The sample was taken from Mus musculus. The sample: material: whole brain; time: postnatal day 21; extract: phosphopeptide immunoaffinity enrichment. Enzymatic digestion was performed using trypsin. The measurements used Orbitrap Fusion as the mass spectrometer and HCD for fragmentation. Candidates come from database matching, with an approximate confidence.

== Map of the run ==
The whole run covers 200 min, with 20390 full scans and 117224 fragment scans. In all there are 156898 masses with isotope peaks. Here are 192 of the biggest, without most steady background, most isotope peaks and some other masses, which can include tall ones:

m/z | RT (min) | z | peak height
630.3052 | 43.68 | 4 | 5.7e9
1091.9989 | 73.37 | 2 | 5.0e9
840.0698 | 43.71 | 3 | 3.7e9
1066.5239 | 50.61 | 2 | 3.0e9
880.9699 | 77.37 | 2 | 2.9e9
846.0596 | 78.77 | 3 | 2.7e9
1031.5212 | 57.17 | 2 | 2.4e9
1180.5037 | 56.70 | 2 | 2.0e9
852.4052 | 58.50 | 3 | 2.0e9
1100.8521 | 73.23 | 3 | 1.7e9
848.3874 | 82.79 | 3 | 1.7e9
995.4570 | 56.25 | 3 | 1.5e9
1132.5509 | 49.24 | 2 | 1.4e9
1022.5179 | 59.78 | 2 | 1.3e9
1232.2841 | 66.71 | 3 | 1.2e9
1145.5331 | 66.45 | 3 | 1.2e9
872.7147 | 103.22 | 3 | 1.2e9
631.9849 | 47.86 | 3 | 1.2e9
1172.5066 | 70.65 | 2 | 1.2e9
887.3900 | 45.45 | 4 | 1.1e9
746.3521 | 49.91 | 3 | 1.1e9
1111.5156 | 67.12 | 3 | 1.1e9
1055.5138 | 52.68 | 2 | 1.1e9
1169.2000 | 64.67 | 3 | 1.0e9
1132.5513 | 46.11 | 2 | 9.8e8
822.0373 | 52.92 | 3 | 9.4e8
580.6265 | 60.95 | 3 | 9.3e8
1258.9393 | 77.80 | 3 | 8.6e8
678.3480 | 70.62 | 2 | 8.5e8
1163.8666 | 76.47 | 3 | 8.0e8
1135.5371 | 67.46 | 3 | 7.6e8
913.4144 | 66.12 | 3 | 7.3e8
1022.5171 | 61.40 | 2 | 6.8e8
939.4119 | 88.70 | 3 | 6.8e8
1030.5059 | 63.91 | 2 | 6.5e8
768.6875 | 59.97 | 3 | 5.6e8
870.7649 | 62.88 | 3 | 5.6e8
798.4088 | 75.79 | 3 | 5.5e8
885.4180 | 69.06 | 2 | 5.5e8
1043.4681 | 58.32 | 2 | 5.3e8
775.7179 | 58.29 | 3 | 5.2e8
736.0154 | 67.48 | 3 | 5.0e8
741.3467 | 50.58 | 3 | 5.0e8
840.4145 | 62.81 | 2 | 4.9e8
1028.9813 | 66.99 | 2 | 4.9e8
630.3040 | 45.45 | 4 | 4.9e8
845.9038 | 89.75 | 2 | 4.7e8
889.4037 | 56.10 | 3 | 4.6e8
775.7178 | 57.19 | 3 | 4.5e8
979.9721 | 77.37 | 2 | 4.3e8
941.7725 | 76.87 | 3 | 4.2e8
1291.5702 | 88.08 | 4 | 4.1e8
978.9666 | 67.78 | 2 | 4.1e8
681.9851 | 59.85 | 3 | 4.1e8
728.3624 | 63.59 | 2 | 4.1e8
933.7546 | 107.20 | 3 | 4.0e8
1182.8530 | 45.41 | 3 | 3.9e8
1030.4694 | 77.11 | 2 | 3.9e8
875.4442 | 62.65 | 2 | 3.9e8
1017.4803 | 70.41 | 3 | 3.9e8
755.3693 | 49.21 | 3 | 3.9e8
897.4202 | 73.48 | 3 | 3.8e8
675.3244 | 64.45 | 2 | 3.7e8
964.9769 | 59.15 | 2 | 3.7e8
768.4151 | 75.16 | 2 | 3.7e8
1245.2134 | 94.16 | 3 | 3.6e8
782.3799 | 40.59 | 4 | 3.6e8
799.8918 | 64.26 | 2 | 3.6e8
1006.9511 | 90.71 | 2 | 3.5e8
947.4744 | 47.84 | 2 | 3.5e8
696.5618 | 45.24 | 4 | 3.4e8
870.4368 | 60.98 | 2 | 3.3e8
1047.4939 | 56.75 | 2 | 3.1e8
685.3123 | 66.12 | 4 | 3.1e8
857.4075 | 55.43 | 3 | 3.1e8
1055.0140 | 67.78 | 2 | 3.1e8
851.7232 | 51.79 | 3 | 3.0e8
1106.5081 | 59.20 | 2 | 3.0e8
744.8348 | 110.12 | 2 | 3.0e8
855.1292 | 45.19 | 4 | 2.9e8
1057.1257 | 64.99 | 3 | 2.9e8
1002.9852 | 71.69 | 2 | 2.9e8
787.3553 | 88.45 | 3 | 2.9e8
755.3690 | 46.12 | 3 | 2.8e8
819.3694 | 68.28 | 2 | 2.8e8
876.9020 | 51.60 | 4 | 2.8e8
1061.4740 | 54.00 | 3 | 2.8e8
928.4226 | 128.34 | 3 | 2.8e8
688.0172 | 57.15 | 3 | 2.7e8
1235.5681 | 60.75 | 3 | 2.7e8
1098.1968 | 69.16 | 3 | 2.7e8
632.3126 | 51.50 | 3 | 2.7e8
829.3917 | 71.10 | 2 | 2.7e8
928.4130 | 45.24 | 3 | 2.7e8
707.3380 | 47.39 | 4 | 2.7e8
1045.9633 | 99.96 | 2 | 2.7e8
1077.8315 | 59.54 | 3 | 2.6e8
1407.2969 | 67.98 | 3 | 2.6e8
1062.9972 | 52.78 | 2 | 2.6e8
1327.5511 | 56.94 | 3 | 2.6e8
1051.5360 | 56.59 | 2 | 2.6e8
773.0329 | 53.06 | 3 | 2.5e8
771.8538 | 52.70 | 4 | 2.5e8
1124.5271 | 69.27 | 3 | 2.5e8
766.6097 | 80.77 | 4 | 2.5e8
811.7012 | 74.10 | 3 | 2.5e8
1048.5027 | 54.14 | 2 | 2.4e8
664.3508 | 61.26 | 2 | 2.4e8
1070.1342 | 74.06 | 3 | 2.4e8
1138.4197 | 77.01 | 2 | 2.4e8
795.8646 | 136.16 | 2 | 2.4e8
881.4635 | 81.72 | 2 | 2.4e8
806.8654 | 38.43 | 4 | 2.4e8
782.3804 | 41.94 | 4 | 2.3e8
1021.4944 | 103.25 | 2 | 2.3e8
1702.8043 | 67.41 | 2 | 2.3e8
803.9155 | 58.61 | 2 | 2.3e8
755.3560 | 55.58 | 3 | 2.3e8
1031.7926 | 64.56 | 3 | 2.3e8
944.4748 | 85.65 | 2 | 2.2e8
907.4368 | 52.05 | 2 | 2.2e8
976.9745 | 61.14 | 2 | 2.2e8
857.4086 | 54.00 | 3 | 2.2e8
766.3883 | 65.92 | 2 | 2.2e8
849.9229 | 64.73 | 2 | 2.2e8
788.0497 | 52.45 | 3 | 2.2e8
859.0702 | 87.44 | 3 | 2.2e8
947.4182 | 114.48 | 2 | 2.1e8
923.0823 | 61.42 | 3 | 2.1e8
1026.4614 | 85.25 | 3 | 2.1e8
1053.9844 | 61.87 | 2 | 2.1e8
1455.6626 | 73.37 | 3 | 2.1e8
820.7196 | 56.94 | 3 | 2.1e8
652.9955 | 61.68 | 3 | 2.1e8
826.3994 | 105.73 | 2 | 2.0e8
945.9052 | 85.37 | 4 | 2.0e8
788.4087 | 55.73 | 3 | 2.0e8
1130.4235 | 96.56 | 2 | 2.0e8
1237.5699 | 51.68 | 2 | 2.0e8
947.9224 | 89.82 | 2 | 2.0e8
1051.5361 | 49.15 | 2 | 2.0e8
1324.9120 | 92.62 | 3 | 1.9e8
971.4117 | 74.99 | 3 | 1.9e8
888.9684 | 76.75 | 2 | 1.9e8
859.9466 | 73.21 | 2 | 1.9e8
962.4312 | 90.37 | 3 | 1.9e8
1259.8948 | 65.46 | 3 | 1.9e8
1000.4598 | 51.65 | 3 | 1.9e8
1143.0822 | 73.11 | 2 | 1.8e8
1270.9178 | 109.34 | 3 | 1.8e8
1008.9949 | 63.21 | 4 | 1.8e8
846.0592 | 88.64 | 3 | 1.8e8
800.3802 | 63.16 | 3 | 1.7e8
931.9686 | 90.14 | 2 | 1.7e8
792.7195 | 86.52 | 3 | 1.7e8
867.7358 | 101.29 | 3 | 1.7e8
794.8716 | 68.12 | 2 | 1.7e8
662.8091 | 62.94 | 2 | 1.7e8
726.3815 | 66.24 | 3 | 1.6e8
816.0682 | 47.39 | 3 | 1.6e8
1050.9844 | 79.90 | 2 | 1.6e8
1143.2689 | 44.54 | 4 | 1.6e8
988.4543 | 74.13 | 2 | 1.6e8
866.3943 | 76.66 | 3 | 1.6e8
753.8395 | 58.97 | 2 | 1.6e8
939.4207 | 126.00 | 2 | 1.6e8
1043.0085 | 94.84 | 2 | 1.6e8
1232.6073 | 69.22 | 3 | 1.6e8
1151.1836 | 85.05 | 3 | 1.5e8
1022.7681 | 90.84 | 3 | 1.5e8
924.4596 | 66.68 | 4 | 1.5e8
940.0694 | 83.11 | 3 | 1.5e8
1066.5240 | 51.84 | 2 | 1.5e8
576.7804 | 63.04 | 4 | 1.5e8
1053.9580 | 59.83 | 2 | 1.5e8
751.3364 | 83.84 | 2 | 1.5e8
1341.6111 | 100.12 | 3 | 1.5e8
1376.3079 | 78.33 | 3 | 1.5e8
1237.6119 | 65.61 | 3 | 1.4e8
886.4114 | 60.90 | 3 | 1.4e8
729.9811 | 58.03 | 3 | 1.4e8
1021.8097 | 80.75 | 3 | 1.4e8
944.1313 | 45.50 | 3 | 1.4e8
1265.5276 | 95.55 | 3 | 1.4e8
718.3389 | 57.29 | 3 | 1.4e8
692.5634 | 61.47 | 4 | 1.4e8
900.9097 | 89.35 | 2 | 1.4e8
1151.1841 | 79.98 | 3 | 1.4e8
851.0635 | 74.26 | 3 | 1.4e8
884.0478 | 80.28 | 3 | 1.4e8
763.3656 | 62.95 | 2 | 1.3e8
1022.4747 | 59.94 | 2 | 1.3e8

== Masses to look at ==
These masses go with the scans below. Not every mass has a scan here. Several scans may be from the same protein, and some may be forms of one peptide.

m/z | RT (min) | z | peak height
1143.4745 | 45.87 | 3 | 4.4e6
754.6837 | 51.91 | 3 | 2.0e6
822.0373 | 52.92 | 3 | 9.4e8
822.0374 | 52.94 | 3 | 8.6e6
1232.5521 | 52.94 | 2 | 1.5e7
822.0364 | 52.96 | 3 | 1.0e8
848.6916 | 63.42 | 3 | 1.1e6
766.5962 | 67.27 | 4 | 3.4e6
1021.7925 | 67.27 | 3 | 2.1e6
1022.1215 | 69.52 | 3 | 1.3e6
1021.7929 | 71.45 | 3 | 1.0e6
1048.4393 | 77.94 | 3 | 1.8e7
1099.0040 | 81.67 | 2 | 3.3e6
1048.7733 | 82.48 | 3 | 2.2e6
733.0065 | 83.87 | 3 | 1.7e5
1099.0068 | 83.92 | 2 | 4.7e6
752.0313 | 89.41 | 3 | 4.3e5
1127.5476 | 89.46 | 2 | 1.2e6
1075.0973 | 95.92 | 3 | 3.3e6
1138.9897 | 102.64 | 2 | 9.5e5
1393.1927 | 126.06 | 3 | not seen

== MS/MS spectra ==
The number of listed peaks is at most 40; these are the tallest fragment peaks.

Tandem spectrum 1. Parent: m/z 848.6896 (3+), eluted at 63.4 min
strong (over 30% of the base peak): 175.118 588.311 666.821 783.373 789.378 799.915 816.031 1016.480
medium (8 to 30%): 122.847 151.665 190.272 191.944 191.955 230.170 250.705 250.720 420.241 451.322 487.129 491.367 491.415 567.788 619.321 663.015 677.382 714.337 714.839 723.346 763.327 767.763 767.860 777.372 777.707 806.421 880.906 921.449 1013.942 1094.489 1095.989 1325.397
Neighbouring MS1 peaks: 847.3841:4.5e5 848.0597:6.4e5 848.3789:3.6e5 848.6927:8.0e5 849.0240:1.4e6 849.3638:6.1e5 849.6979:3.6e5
Candidate: [TMTpro]-DSGLEDGRES[Phospho]PS[Phospho]FDTPSQR
Estimated probability: 85%
Peaks accounted for: b10-H3PO4²⁺ = 666.821 | y5 = 588.311 | y9-H3PO4 = 1016.480 | precursor-H3PO4³⁺ = 816.031 | y1 = 175.118 | b6 = 921.449 | y13-H3PO4²⁺ = 763.327 | b1 = 420.241 | b8²⁺ = 567.788 | b4 = 677.382 | b5 = 806.421

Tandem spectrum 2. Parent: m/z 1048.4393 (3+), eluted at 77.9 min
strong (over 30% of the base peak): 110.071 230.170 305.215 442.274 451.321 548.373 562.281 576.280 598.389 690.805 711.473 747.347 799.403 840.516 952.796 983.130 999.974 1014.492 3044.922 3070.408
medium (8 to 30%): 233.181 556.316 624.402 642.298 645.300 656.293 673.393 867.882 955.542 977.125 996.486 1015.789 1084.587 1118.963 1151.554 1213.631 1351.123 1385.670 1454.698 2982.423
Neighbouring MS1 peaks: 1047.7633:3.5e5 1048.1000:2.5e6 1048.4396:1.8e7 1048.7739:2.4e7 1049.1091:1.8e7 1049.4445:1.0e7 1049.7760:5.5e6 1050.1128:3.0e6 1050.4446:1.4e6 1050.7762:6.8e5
Candidate: [TMTpro]-HNQDSQHC[Carbamidomethyl]S[Phospho]LS[Phospho]GDEEDELFK[TMTpro]
Estimated probability: 90%
Peaks accounted for: y1 = 451.321 | y2 = 598.389 | b6 = 1014.492 | b9-H3PO4²⁺ = 690.805 | b4 = 799.403 | imm. H = 110.071 | b7²⁺ = 576.280 | y4 = 840.516 | cleaved tag = 305.215 | b1 = 442.274 | y3 = 711.473 | b10-H3PO4²⁺ = 747.347 | b7 = 1151.554 | y7 = 1213.631 | y10-H3PO4 = 1454.698 | y5 = 955.542 | precursor-H3PO4³⁺ = 1015.789 | y9 = 1385.670 | b8²⁺ = 656.293 | y6 = 1084.587 | b2 = 556.316 | b6-H2O = 996.486

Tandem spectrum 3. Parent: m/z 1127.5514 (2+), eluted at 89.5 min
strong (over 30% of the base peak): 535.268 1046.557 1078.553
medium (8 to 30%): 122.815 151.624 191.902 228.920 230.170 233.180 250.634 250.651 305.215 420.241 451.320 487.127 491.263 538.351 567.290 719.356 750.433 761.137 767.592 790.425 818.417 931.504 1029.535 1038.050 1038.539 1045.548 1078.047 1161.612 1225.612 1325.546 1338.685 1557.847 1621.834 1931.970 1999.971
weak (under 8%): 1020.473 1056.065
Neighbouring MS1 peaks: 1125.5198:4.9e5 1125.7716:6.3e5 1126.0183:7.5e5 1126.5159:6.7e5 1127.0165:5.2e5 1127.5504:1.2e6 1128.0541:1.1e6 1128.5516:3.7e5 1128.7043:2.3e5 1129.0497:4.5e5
Candidate: [TMTpro]-DDPSVINIS[Phospho]DEM[Oxidation]SK[TMTpro]
Estimated probability: 98%
Peaks accounted for: b2 = 535.268 | precursor-H3PO4²⁺ = 1078.553 | b1 = 420.241 | b5 = 818.417 | b6 = 931.504 | b7 = 1045.548 | y12-H3PO4 = 1621.834 | y2 = 538.351 | cleaved tag = 305.215 | y1 = 451.320 | y9-H3PO4 = 1338.685 | y8-H3PO4 = 1225.612 | y4-CH4SO = 750.433 | b4 = 719.356 | a5 = 790.425

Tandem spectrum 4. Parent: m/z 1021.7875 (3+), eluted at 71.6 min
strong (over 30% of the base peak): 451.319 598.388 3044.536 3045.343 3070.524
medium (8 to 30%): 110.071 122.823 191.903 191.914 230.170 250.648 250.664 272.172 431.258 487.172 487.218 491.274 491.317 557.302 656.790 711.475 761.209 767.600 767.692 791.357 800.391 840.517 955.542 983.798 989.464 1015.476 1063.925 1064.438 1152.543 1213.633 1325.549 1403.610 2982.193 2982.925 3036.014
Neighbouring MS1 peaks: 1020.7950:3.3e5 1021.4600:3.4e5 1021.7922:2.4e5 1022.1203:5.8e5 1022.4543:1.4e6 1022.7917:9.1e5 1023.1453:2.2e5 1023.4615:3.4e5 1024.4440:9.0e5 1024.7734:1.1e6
Against scan 2, this peptide measures about 79.96 Da lighter. The peaks in common include scan 2's y1, y2, y3, y4, y5 and y7.
Candidate: [TMTpro]-HNQDS[Phospho]QHC[Carbamidomethyl]SLSGDEEDELFK[TMTpro]
Estimated probability: 50%
Also possible: [TMTpro]-HNQDSQHC[Carbamidomethyl]SLS[Phospho]GDEEDELFK[TMTpro], probability 20%; [TMTpro]-HNQDSQHC[Carbamidomethyl]S[Phospho]LSGDEEDELFK[TMTpro], probability 20%
The site of the modification is ambiguous.
Fragments explained for the first candidate: y1 = 451.319 | y2 = 598.388 | imm. H = 110.071 | y3 = 711.475 | y4 = 840.517 | y5 = 955.542 | y7 = 1213.633

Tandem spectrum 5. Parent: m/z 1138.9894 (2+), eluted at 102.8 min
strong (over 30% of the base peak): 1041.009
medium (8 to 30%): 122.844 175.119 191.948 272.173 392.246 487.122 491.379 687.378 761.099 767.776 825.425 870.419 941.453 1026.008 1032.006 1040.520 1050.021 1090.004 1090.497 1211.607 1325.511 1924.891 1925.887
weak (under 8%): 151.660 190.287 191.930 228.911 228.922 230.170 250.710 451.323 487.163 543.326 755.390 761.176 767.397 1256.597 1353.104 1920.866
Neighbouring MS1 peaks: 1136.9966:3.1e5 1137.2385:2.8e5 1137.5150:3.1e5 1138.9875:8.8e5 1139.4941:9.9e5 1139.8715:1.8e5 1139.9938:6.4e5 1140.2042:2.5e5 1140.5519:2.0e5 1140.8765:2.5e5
Candidate: [TMTpro]-SFSEDAVTDS[Phospho]S[Phospho]GSGTLPR
Estimated probability: 85%
Peaks accounted for: precursor-H3PO4²⁺ M+1 = 1090.497 | y2 = 272.173 | b7 = 1040.520 | precursor-H3PO4²⁺ = 1090.004 | b5 = 870.419 | b6 = 941.453 | y1 = 175.119 | b1 = 392.246 | y7 = 687.378 | b4 = 755.390 | b9 = 1256.597 | y5 = 543.326

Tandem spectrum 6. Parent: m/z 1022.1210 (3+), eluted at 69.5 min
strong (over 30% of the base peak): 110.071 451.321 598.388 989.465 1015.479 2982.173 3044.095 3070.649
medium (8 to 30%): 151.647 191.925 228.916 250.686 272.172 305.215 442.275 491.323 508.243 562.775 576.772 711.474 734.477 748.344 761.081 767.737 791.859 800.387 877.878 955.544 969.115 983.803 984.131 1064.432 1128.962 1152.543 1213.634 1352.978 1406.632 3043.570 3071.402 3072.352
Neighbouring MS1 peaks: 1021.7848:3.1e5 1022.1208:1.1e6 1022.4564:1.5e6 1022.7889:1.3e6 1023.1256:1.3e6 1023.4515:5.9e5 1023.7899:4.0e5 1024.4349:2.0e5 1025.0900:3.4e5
Relative to scan 2, the neutral mass is about 78.95 Da lighter. Shared peaks include that scan's b1, y1, y2, y3, y5 and y7.
Candidate: [TMTpro]-HN[Deamidated]QDS[Phospho]QHC[Carbamidomethyl]SLSGDEEDELFK[TMTpro]
Estimated probability: 60%
Also possible: [TMTpro]-HNQ[Deamidated]DS[Phospho]QHC[Carbamidomethyl]SLSGDEEDELFK[TMTpro], probability 25%
Fragments explained for the first candidate: y1 = 451.321 | y2 = 598.388 | precursor-H3PO4³⁺ = 989.465 | imm. H = 110.071 | y3 = 711.474 | y7 = 1213.634 | b4 = 800.387 | y5 = 955.544 | b1 = 442.275 | cleaved tag = 305.215

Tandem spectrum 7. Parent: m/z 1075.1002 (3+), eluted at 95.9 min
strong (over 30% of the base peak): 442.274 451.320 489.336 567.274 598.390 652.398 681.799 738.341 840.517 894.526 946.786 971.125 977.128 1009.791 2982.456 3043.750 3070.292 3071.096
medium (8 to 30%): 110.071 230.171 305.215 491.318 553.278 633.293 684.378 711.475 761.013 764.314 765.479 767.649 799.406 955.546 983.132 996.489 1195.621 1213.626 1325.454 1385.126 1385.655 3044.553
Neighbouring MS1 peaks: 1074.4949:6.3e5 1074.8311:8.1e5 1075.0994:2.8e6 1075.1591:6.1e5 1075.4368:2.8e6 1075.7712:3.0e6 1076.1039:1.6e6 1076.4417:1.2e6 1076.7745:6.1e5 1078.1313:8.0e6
Compared with scan 2, this peptide measures about 79.98 Da heavier. The peaks in common include that scan's b1, b4, y1, y2, y3, y4, y5 and y7.
Candidate: [TMTpro]-HNQDS[Phospho]QHC[Carbamidomethyl]S[Phospho]LS[Phospho]GDEEDELFK[TMTpro]
Estimated probability: 95%
Peaks accounted for: y1 = 451.320 | y2 = 598.390 | b1 = 442.274 | b7-H3PO4²⁺ = 567.274 | y4 = 840.517 | b4 = 799.406 | b6-H3PO4 = 996.489 | y3 = 711.475 | cleaved tag = 305.215 | y5 = 955.546 | imm. H = 110.071 | y7 = 1213.626 | b3 = 684.378 | y7-H2O = 1195.621

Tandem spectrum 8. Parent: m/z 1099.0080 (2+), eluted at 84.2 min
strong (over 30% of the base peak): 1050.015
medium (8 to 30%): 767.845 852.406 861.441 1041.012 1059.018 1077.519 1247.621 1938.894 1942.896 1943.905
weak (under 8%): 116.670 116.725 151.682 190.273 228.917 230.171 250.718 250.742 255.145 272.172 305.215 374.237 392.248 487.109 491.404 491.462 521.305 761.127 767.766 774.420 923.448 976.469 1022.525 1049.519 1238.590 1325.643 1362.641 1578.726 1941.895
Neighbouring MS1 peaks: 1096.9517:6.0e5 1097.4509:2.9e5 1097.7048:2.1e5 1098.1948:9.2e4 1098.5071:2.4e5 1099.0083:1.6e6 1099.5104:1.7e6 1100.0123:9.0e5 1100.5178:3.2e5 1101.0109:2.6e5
Candidate: [TMTpro]-S[Phospho]FSEDAVTDSSGSGTLPR
Estimated probability: 95%
Peaks accounted for: precursor-H3PO4²⁺ = 1050.015 | y9 = 861.441 | y13 = 1247.621 | b5-H3PO4 = 852.406 | y11 = 1077.519 | cleaved tag = 305.215 | y2-NH3 = 255.145 | b2-H3PO4 = 521.305 | b6-H3PO4 = 923.448 | b9-H3PO4 = 1238.590 | y16 = 1578.726 | y2 = 272.172 | y10 = 976.469 | y14 = 1362.641 | y8 = 774.420

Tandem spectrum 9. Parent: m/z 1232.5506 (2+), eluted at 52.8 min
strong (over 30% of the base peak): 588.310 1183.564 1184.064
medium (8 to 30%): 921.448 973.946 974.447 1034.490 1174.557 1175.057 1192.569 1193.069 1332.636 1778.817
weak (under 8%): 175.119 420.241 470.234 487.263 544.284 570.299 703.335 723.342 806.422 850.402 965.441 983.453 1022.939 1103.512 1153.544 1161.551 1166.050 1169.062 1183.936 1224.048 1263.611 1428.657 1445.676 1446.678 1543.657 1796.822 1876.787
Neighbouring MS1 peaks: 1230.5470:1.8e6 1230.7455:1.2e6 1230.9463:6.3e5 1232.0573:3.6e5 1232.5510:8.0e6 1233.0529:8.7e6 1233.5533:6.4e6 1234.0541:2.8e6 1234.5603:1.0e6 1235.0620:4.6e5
Against scan 1, this peptide measures about 79.96 Da lighter. Shared peaks include scan 1's b1, b5, b6, y1 and y5.
Candidate: [TMTpro]-DSGLEDGRES[Phospho]PSFDTPSQR
Estimated probability: 99%
Peaks accounted for: precursor-H3PO4²⁺ M+1 = 1184.064 | precursor-H3PO4²⁺ = 1183.564 | y5 = 588.310 | y9 = 1034.490 | b6 = 921.448 | y18-H3PO4²⁺ M+1 = 974.447 | b10-H3PO4 = 1332.636 | y18-H3PO4²⁺ = 973.946 | b14-H3PO4 = 1778.817 | y4 = 487.263 | b1 = 420.241 | y1 = 175.119 | y13-H3PO4 M+1 = 1446.678 | y13-H3PO4 = 1445.676 | y5-H2O = 570.299 | y13-H3PO4²⁺ = 723.342 | precursor-NH3²⁺ = 1224.048 | y18²⁺ = 1022.939 | b5 = 806.422 | y6 = 703.335 | y10-H3PO4 = 1103.512 | y4-NH3 = 470.234 | b9 = 1263.611 | y13 = 1543.657 | y7 = 850.402 | b14 = 1876.787

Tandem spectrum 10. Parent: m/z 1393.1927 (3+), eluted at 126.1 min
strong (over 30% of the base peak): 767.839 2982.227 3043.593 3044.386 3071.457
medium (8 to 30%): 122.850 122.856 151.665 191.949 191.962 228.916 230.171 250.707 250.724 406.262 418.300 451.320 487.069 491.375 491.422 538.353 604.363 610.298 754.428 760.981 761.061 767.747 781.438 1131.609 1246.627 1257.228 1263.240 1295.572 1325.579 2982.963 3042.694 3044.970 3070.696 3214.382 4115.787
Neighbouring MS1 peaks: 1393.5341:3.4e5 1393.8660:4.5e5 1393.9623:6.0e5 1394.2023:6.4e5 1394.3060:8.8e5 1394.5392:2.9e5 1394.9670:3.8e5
Candidate: [TMTpro]-TPTPLMANDS[Phospho]T[Phospho]ET[Phospho]S[Phospho]EAGEEEEDHEGDSENK[TMTpro]
Estimated probability: 20%
Also possible: [TMTpro]-TPT[Phospho]PLMANDS[Phospho]T[Phospho]ETS[Phospho]EAGEEEEDHEGDSENK[TMTpro], probability 5%; [TMTpro]-TPT[Phospho]PLMANDS[Phospho]TET[Phospho]S[Phospho]EAGEEEEDHEGDSENK[TMTpro], probability 5%
The site of the modification is ambiguous.
Fragments explained for the first candidate: b1 = 406.262 | b3 = 604.363 | y1 = 451.320 | y4 = 781.438 | y8²⁺ = 610.298

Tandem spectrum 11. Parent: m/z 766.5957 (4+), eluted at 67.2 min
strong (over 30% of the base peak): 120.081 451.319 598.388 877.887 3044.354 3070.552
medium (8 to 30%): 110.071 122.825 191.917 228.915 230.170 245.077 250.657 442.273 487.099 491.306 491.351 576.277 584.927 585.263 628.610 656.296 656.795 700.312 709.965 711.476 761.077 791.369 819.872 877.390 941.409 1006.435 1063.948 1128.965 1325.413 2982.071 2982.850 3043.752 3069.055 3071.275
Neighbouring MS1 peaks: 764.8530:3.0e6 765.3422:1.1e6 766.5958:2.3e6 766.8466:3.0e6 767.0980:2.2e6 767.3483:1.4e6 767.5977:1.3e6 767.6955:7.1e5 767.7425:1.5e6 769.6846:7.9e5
Candidate: [TMTpro]-HNQDSQHC[Carbamidomethyl]SLS[Phospho]GDEEDELFK[TMTpro]
Estimated probability: 45%
Also possible: [TMTpro]-HNQDSQHC[Carbamidomethyl]S[Phospho]LSGDEEDELFK[TMTpro], probability 40%
The site of the modification is ambiguous.
Fragments explained for the first candidate: y2 = 598.388 | y1 = 451.319 | imm. F = 120.081 | imm. H = 110.071 | y3 = 711.476 | b8²⁺ M+1 = 656.795 | b14-H3PO4²⁺ = 941.409 | b1 = 442.273 | b8²⁺ = 656.296 | b7²⁺ = 576.277

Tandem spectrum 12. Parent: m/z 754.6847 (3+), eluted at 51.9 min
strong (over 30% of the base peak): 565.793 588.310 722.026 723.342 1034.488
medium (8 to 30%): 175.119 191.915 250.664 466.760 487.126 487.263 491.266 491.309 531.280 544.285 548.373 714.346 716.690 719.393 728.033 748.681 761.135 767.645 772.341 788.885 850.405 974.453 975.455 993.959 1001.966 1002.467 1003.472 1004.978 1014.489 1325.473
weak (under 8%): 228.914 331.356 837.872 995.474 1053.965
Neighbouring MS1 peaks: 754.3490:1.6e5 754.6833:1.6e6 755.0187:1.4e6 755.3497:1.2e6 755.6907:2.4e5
Against scan 9, the neutral mass is about 202.05 Da lighter. The peaks in common include scan 9's y1, y4, y5, y7 and y9. Shifted by that mass: that scan's b6 to 719.393 (b4 here).
Candidate: [TMTpro]-GLEDGRES[Phospho]PSFDTPSQR
Estimated probability: 99%
Peaks accounted for: precursor-H3PO4³⁺ = 722.026 | b8-H3PO4²⁺ = 565.793 | y5 = 588.310 | y9 = 1034.488 | y13-H3PO4²⁺ = 723.342 | b4 = 719.393 | y1 = 175.119 | y4 = 487.263 | b12-H3PO4²⁺ = 788.885 | b7²⁺ = 531.280 | precursor-H2O³⁺ = 748.681 | y7 = 850.405 | b6²⁺ = 466.760 | b16-H3PO4²⁺ = 995.474 | b12²⁺ = 837.872

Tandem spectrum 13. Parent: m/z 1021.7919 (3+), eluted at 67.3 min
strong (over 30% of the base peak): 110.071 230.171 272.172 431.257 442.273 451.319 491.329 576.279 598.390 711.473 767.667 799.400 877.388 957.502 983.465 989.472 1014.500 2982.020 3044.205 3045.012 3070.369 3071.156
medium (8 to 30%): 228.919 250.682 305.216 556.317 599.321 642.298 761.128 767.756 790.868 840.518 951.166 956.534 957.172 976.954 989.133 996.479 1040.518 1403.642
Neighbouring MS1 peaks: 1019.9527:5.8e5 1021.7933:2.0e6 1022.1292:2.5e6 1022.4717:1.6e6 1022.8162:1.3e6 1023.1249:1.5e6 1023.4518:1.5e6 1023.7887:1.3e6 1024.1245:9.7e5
Compared with scan 2, the neutral mass is about 79.94 Da lighter. The peaks in common include scan 2's b2, b4, b6, b7²⁺, y1, y2, y3 and y4.
Candidate: [TMTpro]-HNQDSQHC[Carbamidomethyl]SLS[Phospho]GDEEDELFK[TMTpro]
Estimated probability: 65%
Also possible: [TMTpro]-HNQDSQHC[Carbamidomethyl]S[Phospho]LSGDEEDELFK[TMTpro], probability 30%
The site of the modification is ambiguous.
Fragments explained for the first candidate: y1 = 451.319 | y2 = 598.390 | imm. H = 110.071 | b6 = 1014.500 | b4 = 799.400 | b1 = 442.273 | b7²⁺ = 576.279 | y3 = 711.473 | y4 = 840.518 | precursor-H3PO4³⁺ = 989.133 | b11-H3PO4²⁺ = 790.868 | b2 = 556.317 | cleaved tag = 305.216 | b6-H2O = 996.479

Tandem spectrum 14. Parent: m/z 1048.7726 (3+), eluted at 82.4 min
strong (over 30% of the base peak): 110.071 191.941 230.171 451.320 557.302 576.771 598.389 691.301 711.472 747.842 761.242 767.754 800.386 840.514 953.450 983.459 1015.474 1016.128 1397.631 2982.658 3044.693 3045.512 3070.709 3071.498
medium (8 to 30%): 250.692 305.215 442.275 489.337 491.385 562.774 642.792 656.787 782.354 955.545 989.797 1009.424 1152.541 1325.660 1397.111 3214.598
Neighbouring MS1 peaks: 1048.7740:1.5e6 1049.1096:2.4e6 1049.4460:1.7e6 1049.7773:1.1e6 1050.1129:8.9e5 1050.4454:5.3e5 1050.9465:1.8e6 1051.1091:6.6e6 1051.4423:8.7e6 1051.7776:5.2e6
Compared with scan 2, the neutral mass is about 1.00 Da heavier. The peaks in common include that scan's b1, y1, y2, y3, y4 and y5. Moved by the same mass: scan 2's b4 to 800.386.
Candidate: [TMTpro]-HN[Deamidated]QDS[Phospho]QHC[Carbamidomethyl]S[Phospho]LSGDEEDELFK[TMTpro]
Estimated probability: 90%
Peaks accounted for: y1 = 451.320 | y2 = 598.389 | b2 = 557.302 | imm. H = 110.071 | y4 = 840.514 | b4 = 800.386 | precursor-H3PO4³⁺ = 1016.128 | y3 = 711.472 | b1 = 442.275 | cleaved tag = 305.215 | y5 = 955.545

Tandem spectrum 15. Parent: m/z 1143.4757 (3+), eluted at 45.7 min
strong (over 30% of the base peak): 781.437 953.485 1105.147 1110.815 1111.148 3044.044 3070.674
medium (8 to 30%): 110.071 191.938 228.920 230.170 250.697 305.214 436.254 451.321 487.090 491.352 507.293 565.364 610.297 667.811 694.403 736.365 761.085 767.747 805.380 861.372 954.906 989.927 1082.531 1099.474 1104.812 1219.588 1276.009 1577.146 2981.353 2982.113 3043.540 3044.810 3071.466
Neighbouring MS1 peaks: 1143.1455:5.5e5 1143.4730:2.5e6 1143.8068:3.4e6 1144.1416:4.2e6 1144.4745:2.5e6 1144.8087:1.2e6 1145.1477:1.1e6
Candidate: [TMTpro]-MANDS[Phospho]TETSEAGEEEEDHEGDSENK[TMTpro]
Estimated probability: 65%
Also possible: [TMTpro]-MANDST[Phospho]ETSEAGEEEEDHEGDSENK[TMTpro], probability 15%; [TMTpro]-MANDSTETS[Phospho]EAGEEEEDHEGDSENK[TMTpro], probability 10%; [TMTpro]-MANDSTET[Phospho]SEAGEEEEDHEGDSENK[TMTpro], probability 5%
The site of the modification is ambiguous.
Fragments explained for the first candidate: precursor-H3PO4³⁺ M+1 = 1111.148 | y6 = 953.485 | precursor-H3PO4³⁺ = 1110.815 | y4 = 781.437 | y8²⁺ = 610.297 | b1 = 436.254 | y7 = 1082.531 | b4 = 736.365 | b2 = 507.293 | cleaved tag = 305.214 | y2 = 565.364 | y1 = 451.321 | imm. H = 110.071 | y9²⁺ = 667.811 | y8 = 1219.588 | y15²⁺ = 989.927 | b5-H3PO4 = 805.380 | y12²⁺ = 861.372 | y3 = 694.403

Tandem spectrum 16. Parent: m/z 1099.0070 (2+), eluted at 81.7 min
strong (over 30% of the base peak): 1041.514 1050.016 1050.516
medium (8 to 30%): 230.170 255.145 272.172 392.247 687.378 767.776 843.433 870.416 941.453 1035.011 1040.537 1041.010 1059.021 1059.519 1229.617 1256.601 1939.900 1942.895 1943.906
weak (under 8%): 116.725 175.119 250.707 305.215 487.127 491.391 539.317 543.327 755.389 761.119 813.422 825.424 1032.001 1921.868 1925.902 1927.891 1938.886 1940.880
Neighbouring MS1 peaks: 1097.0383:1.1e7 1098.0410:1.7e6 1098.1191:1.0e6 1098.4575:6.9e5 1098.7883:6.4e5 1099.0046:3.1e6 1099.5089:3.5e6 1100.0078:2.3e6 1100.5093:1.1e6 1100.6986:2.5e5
Compared with scan 5, the neutral mass is about 79.96 Da lighter. Shared peaks include scan 5's b4, b5, b6, b9, y1, y2, y5 and y7.
Candidate: [TMTpro]-SFSEDAVTDSS[Phospho]GSGTLPR
Estimated probability: 75%
Also possible: [TMTpro]-SFSEDAVTDS[Phospho]SGSGTLPR, probability 20%
The site of the modification is ambiguous.
Fragments explained for the first candidate: precursor-H3PO4²⁺ M+1 = 1050.516 | precursor-H3PO4²⁺ = 1050.016 | y9-H3PO4 = 843.433 | b5 = 870.416 | y7 = 687.378 | y2 = 272.172 | b9 = 1256.601 | b1 = 392.247 | b6 = 941.453 | y13-H3PO4 = 1229.617 | y2-NH3 = 255.145 | cleaved tag = 305.215 | b4 = 755.389 | y1 = 175.119 | y5 = 543.327 | b2 = 539.317

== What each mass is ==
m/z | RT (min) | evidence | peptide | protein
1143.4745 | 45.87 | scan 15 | [TMTpro]-MANDS[Phospho]TETSEAGEEEEDHEGDSENK[TMTpro] (site uncertain) | Vat1l
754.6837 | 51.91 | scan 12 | [TMTpro]-GLEDGRES[Phospho]PSFDTPSQR | Slc4a10
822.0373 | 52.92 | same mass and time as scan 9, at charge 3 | [TMTpro]-DSGLEDGRES[Phospho]PSFDTPSQR | Slc4a10
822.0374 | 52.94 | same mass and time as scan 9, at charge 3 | [TMTpro]-DSGLEDGRES[Phospho]PSFDTPSQR | Slc4a10
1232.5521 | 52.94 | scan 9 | [TMTpro]-DSGLEDGRES[Phospho]PSFDTPSQR | Slc4a10
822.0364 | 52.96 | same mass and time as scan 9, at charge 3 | [TMTpro]-DSGLEDGRES[Phospho]PSFDTPSQR | Slc4a10
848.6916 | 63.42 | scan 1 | [TMTpro]-DSGLEDGRES[Phospho]PS[Phospho]FDTPSQR | Slc4a10
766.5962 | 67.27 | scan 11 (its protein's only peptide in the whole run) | [TMTpro]-HNQDSQHC[Carbamidomethyl]SLS[Phospho]GDEEDELFK[TMTpro] (site uncertain) | Fkbp15 (rests on one peptide)
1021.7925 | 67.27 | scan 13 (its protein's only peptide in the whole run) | [TMTpro]-HNQDSQHC[Carbamidomethyl]SLS[Phospho]GDEEDELFK[TMTpro] (site uncertain) | Fkbp15 (rests on one peptide)
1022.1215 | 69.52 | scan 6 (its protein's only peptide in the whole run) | [TMTpro]-HN[Deamidated]QDS[Phospho]QHC[Carbamidomethyl]SLSGDEEDELFK[TMTpro] (uncertain) | Fkbp15 (rests on one peptide)
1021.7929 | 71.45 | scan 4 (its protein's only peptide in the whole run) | [TMTpro]-HNQDS[Phospho]QHC[Carbamidomethyl]SLSGDEEDELFK[TMTpro] (site uncertain) | Fkbp15 (rests on one peptide)
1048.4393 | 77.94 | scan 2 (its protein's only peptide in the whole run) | [TMTpro]-HNQDSQHC[Carbamidomethyl]S[Phospho]LS[Phospho]GDEEDELFK[TMTpro] | Fkbp15 (rests on one peptide)
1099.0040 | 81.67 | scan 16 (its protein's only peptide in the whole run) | [TMTpro]-SFSEDAVTDSS[Phospho]GSGTLPR (site uncertain) | Inf2 (rests on one peptide)
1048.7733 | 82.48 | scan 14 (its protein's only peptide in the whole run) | [TMTpro]-HN[Deamidated]QDS[Phospho]QHC[Carbamidomethyl]S[Phospho]LSGDEEDELFK[TMTpro] | Fkbp15 (rests on one peptide)
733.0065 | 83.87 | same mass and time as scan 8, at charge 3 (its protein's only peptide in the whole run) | [TMTpro]-S[Phospho]FSEDAVTDSSGSGTLPR | Inf2 (rests on one peptide)
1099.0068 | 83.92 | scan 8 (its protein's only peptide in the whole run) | [TMTpro]-S[Phospho]FSEDAVTDSSGSGTLPR | Inf2 (rests on one peptide)
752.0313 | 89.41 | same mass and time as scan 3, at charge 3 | [TMTpro]-DDPSVINIS[Phospho]DEM[Oxidation]SK[TMTpro] | Slc4a10
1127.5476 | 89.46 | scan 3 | [TMTpro]-DDPSVINIS[Phospho]DEM[Oxidation]SK[TMTpro] | Slc4a10
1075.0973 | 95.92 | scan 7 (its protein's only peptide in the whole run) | [TMTpro]-HNQDS[Phospho]QHC[Carbamidomethyl]S[Phospho]LS[Phospho]GDEEDELFK[TMTpro] | Fkbp15 (rests on one peptide)
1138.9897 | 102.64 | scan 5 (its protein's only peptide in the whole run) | [TMTpro]-SFSEDAVTDS[Phospho]S[Phospho]GSGTLPR | Inf2 (rests on one peptide)
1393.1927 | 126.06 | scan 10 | [TMTpro]-TPTPLMANDS[Phospho]T[Phospho]ET[Phospho]S[Phospho]EAGEEEEDHEGDSENK[TMTpro] (only a guess) | Vat1l, if the peptide is right

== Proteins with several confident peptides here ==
- Scans 1, 3, 9 and 12: 3 peptides of Sodium-driven chloride bicarbonate exchanger (Slc4a10, Q5DTL9). These scans cover residues 80-98 and 1077-1090 of its 1118 residues.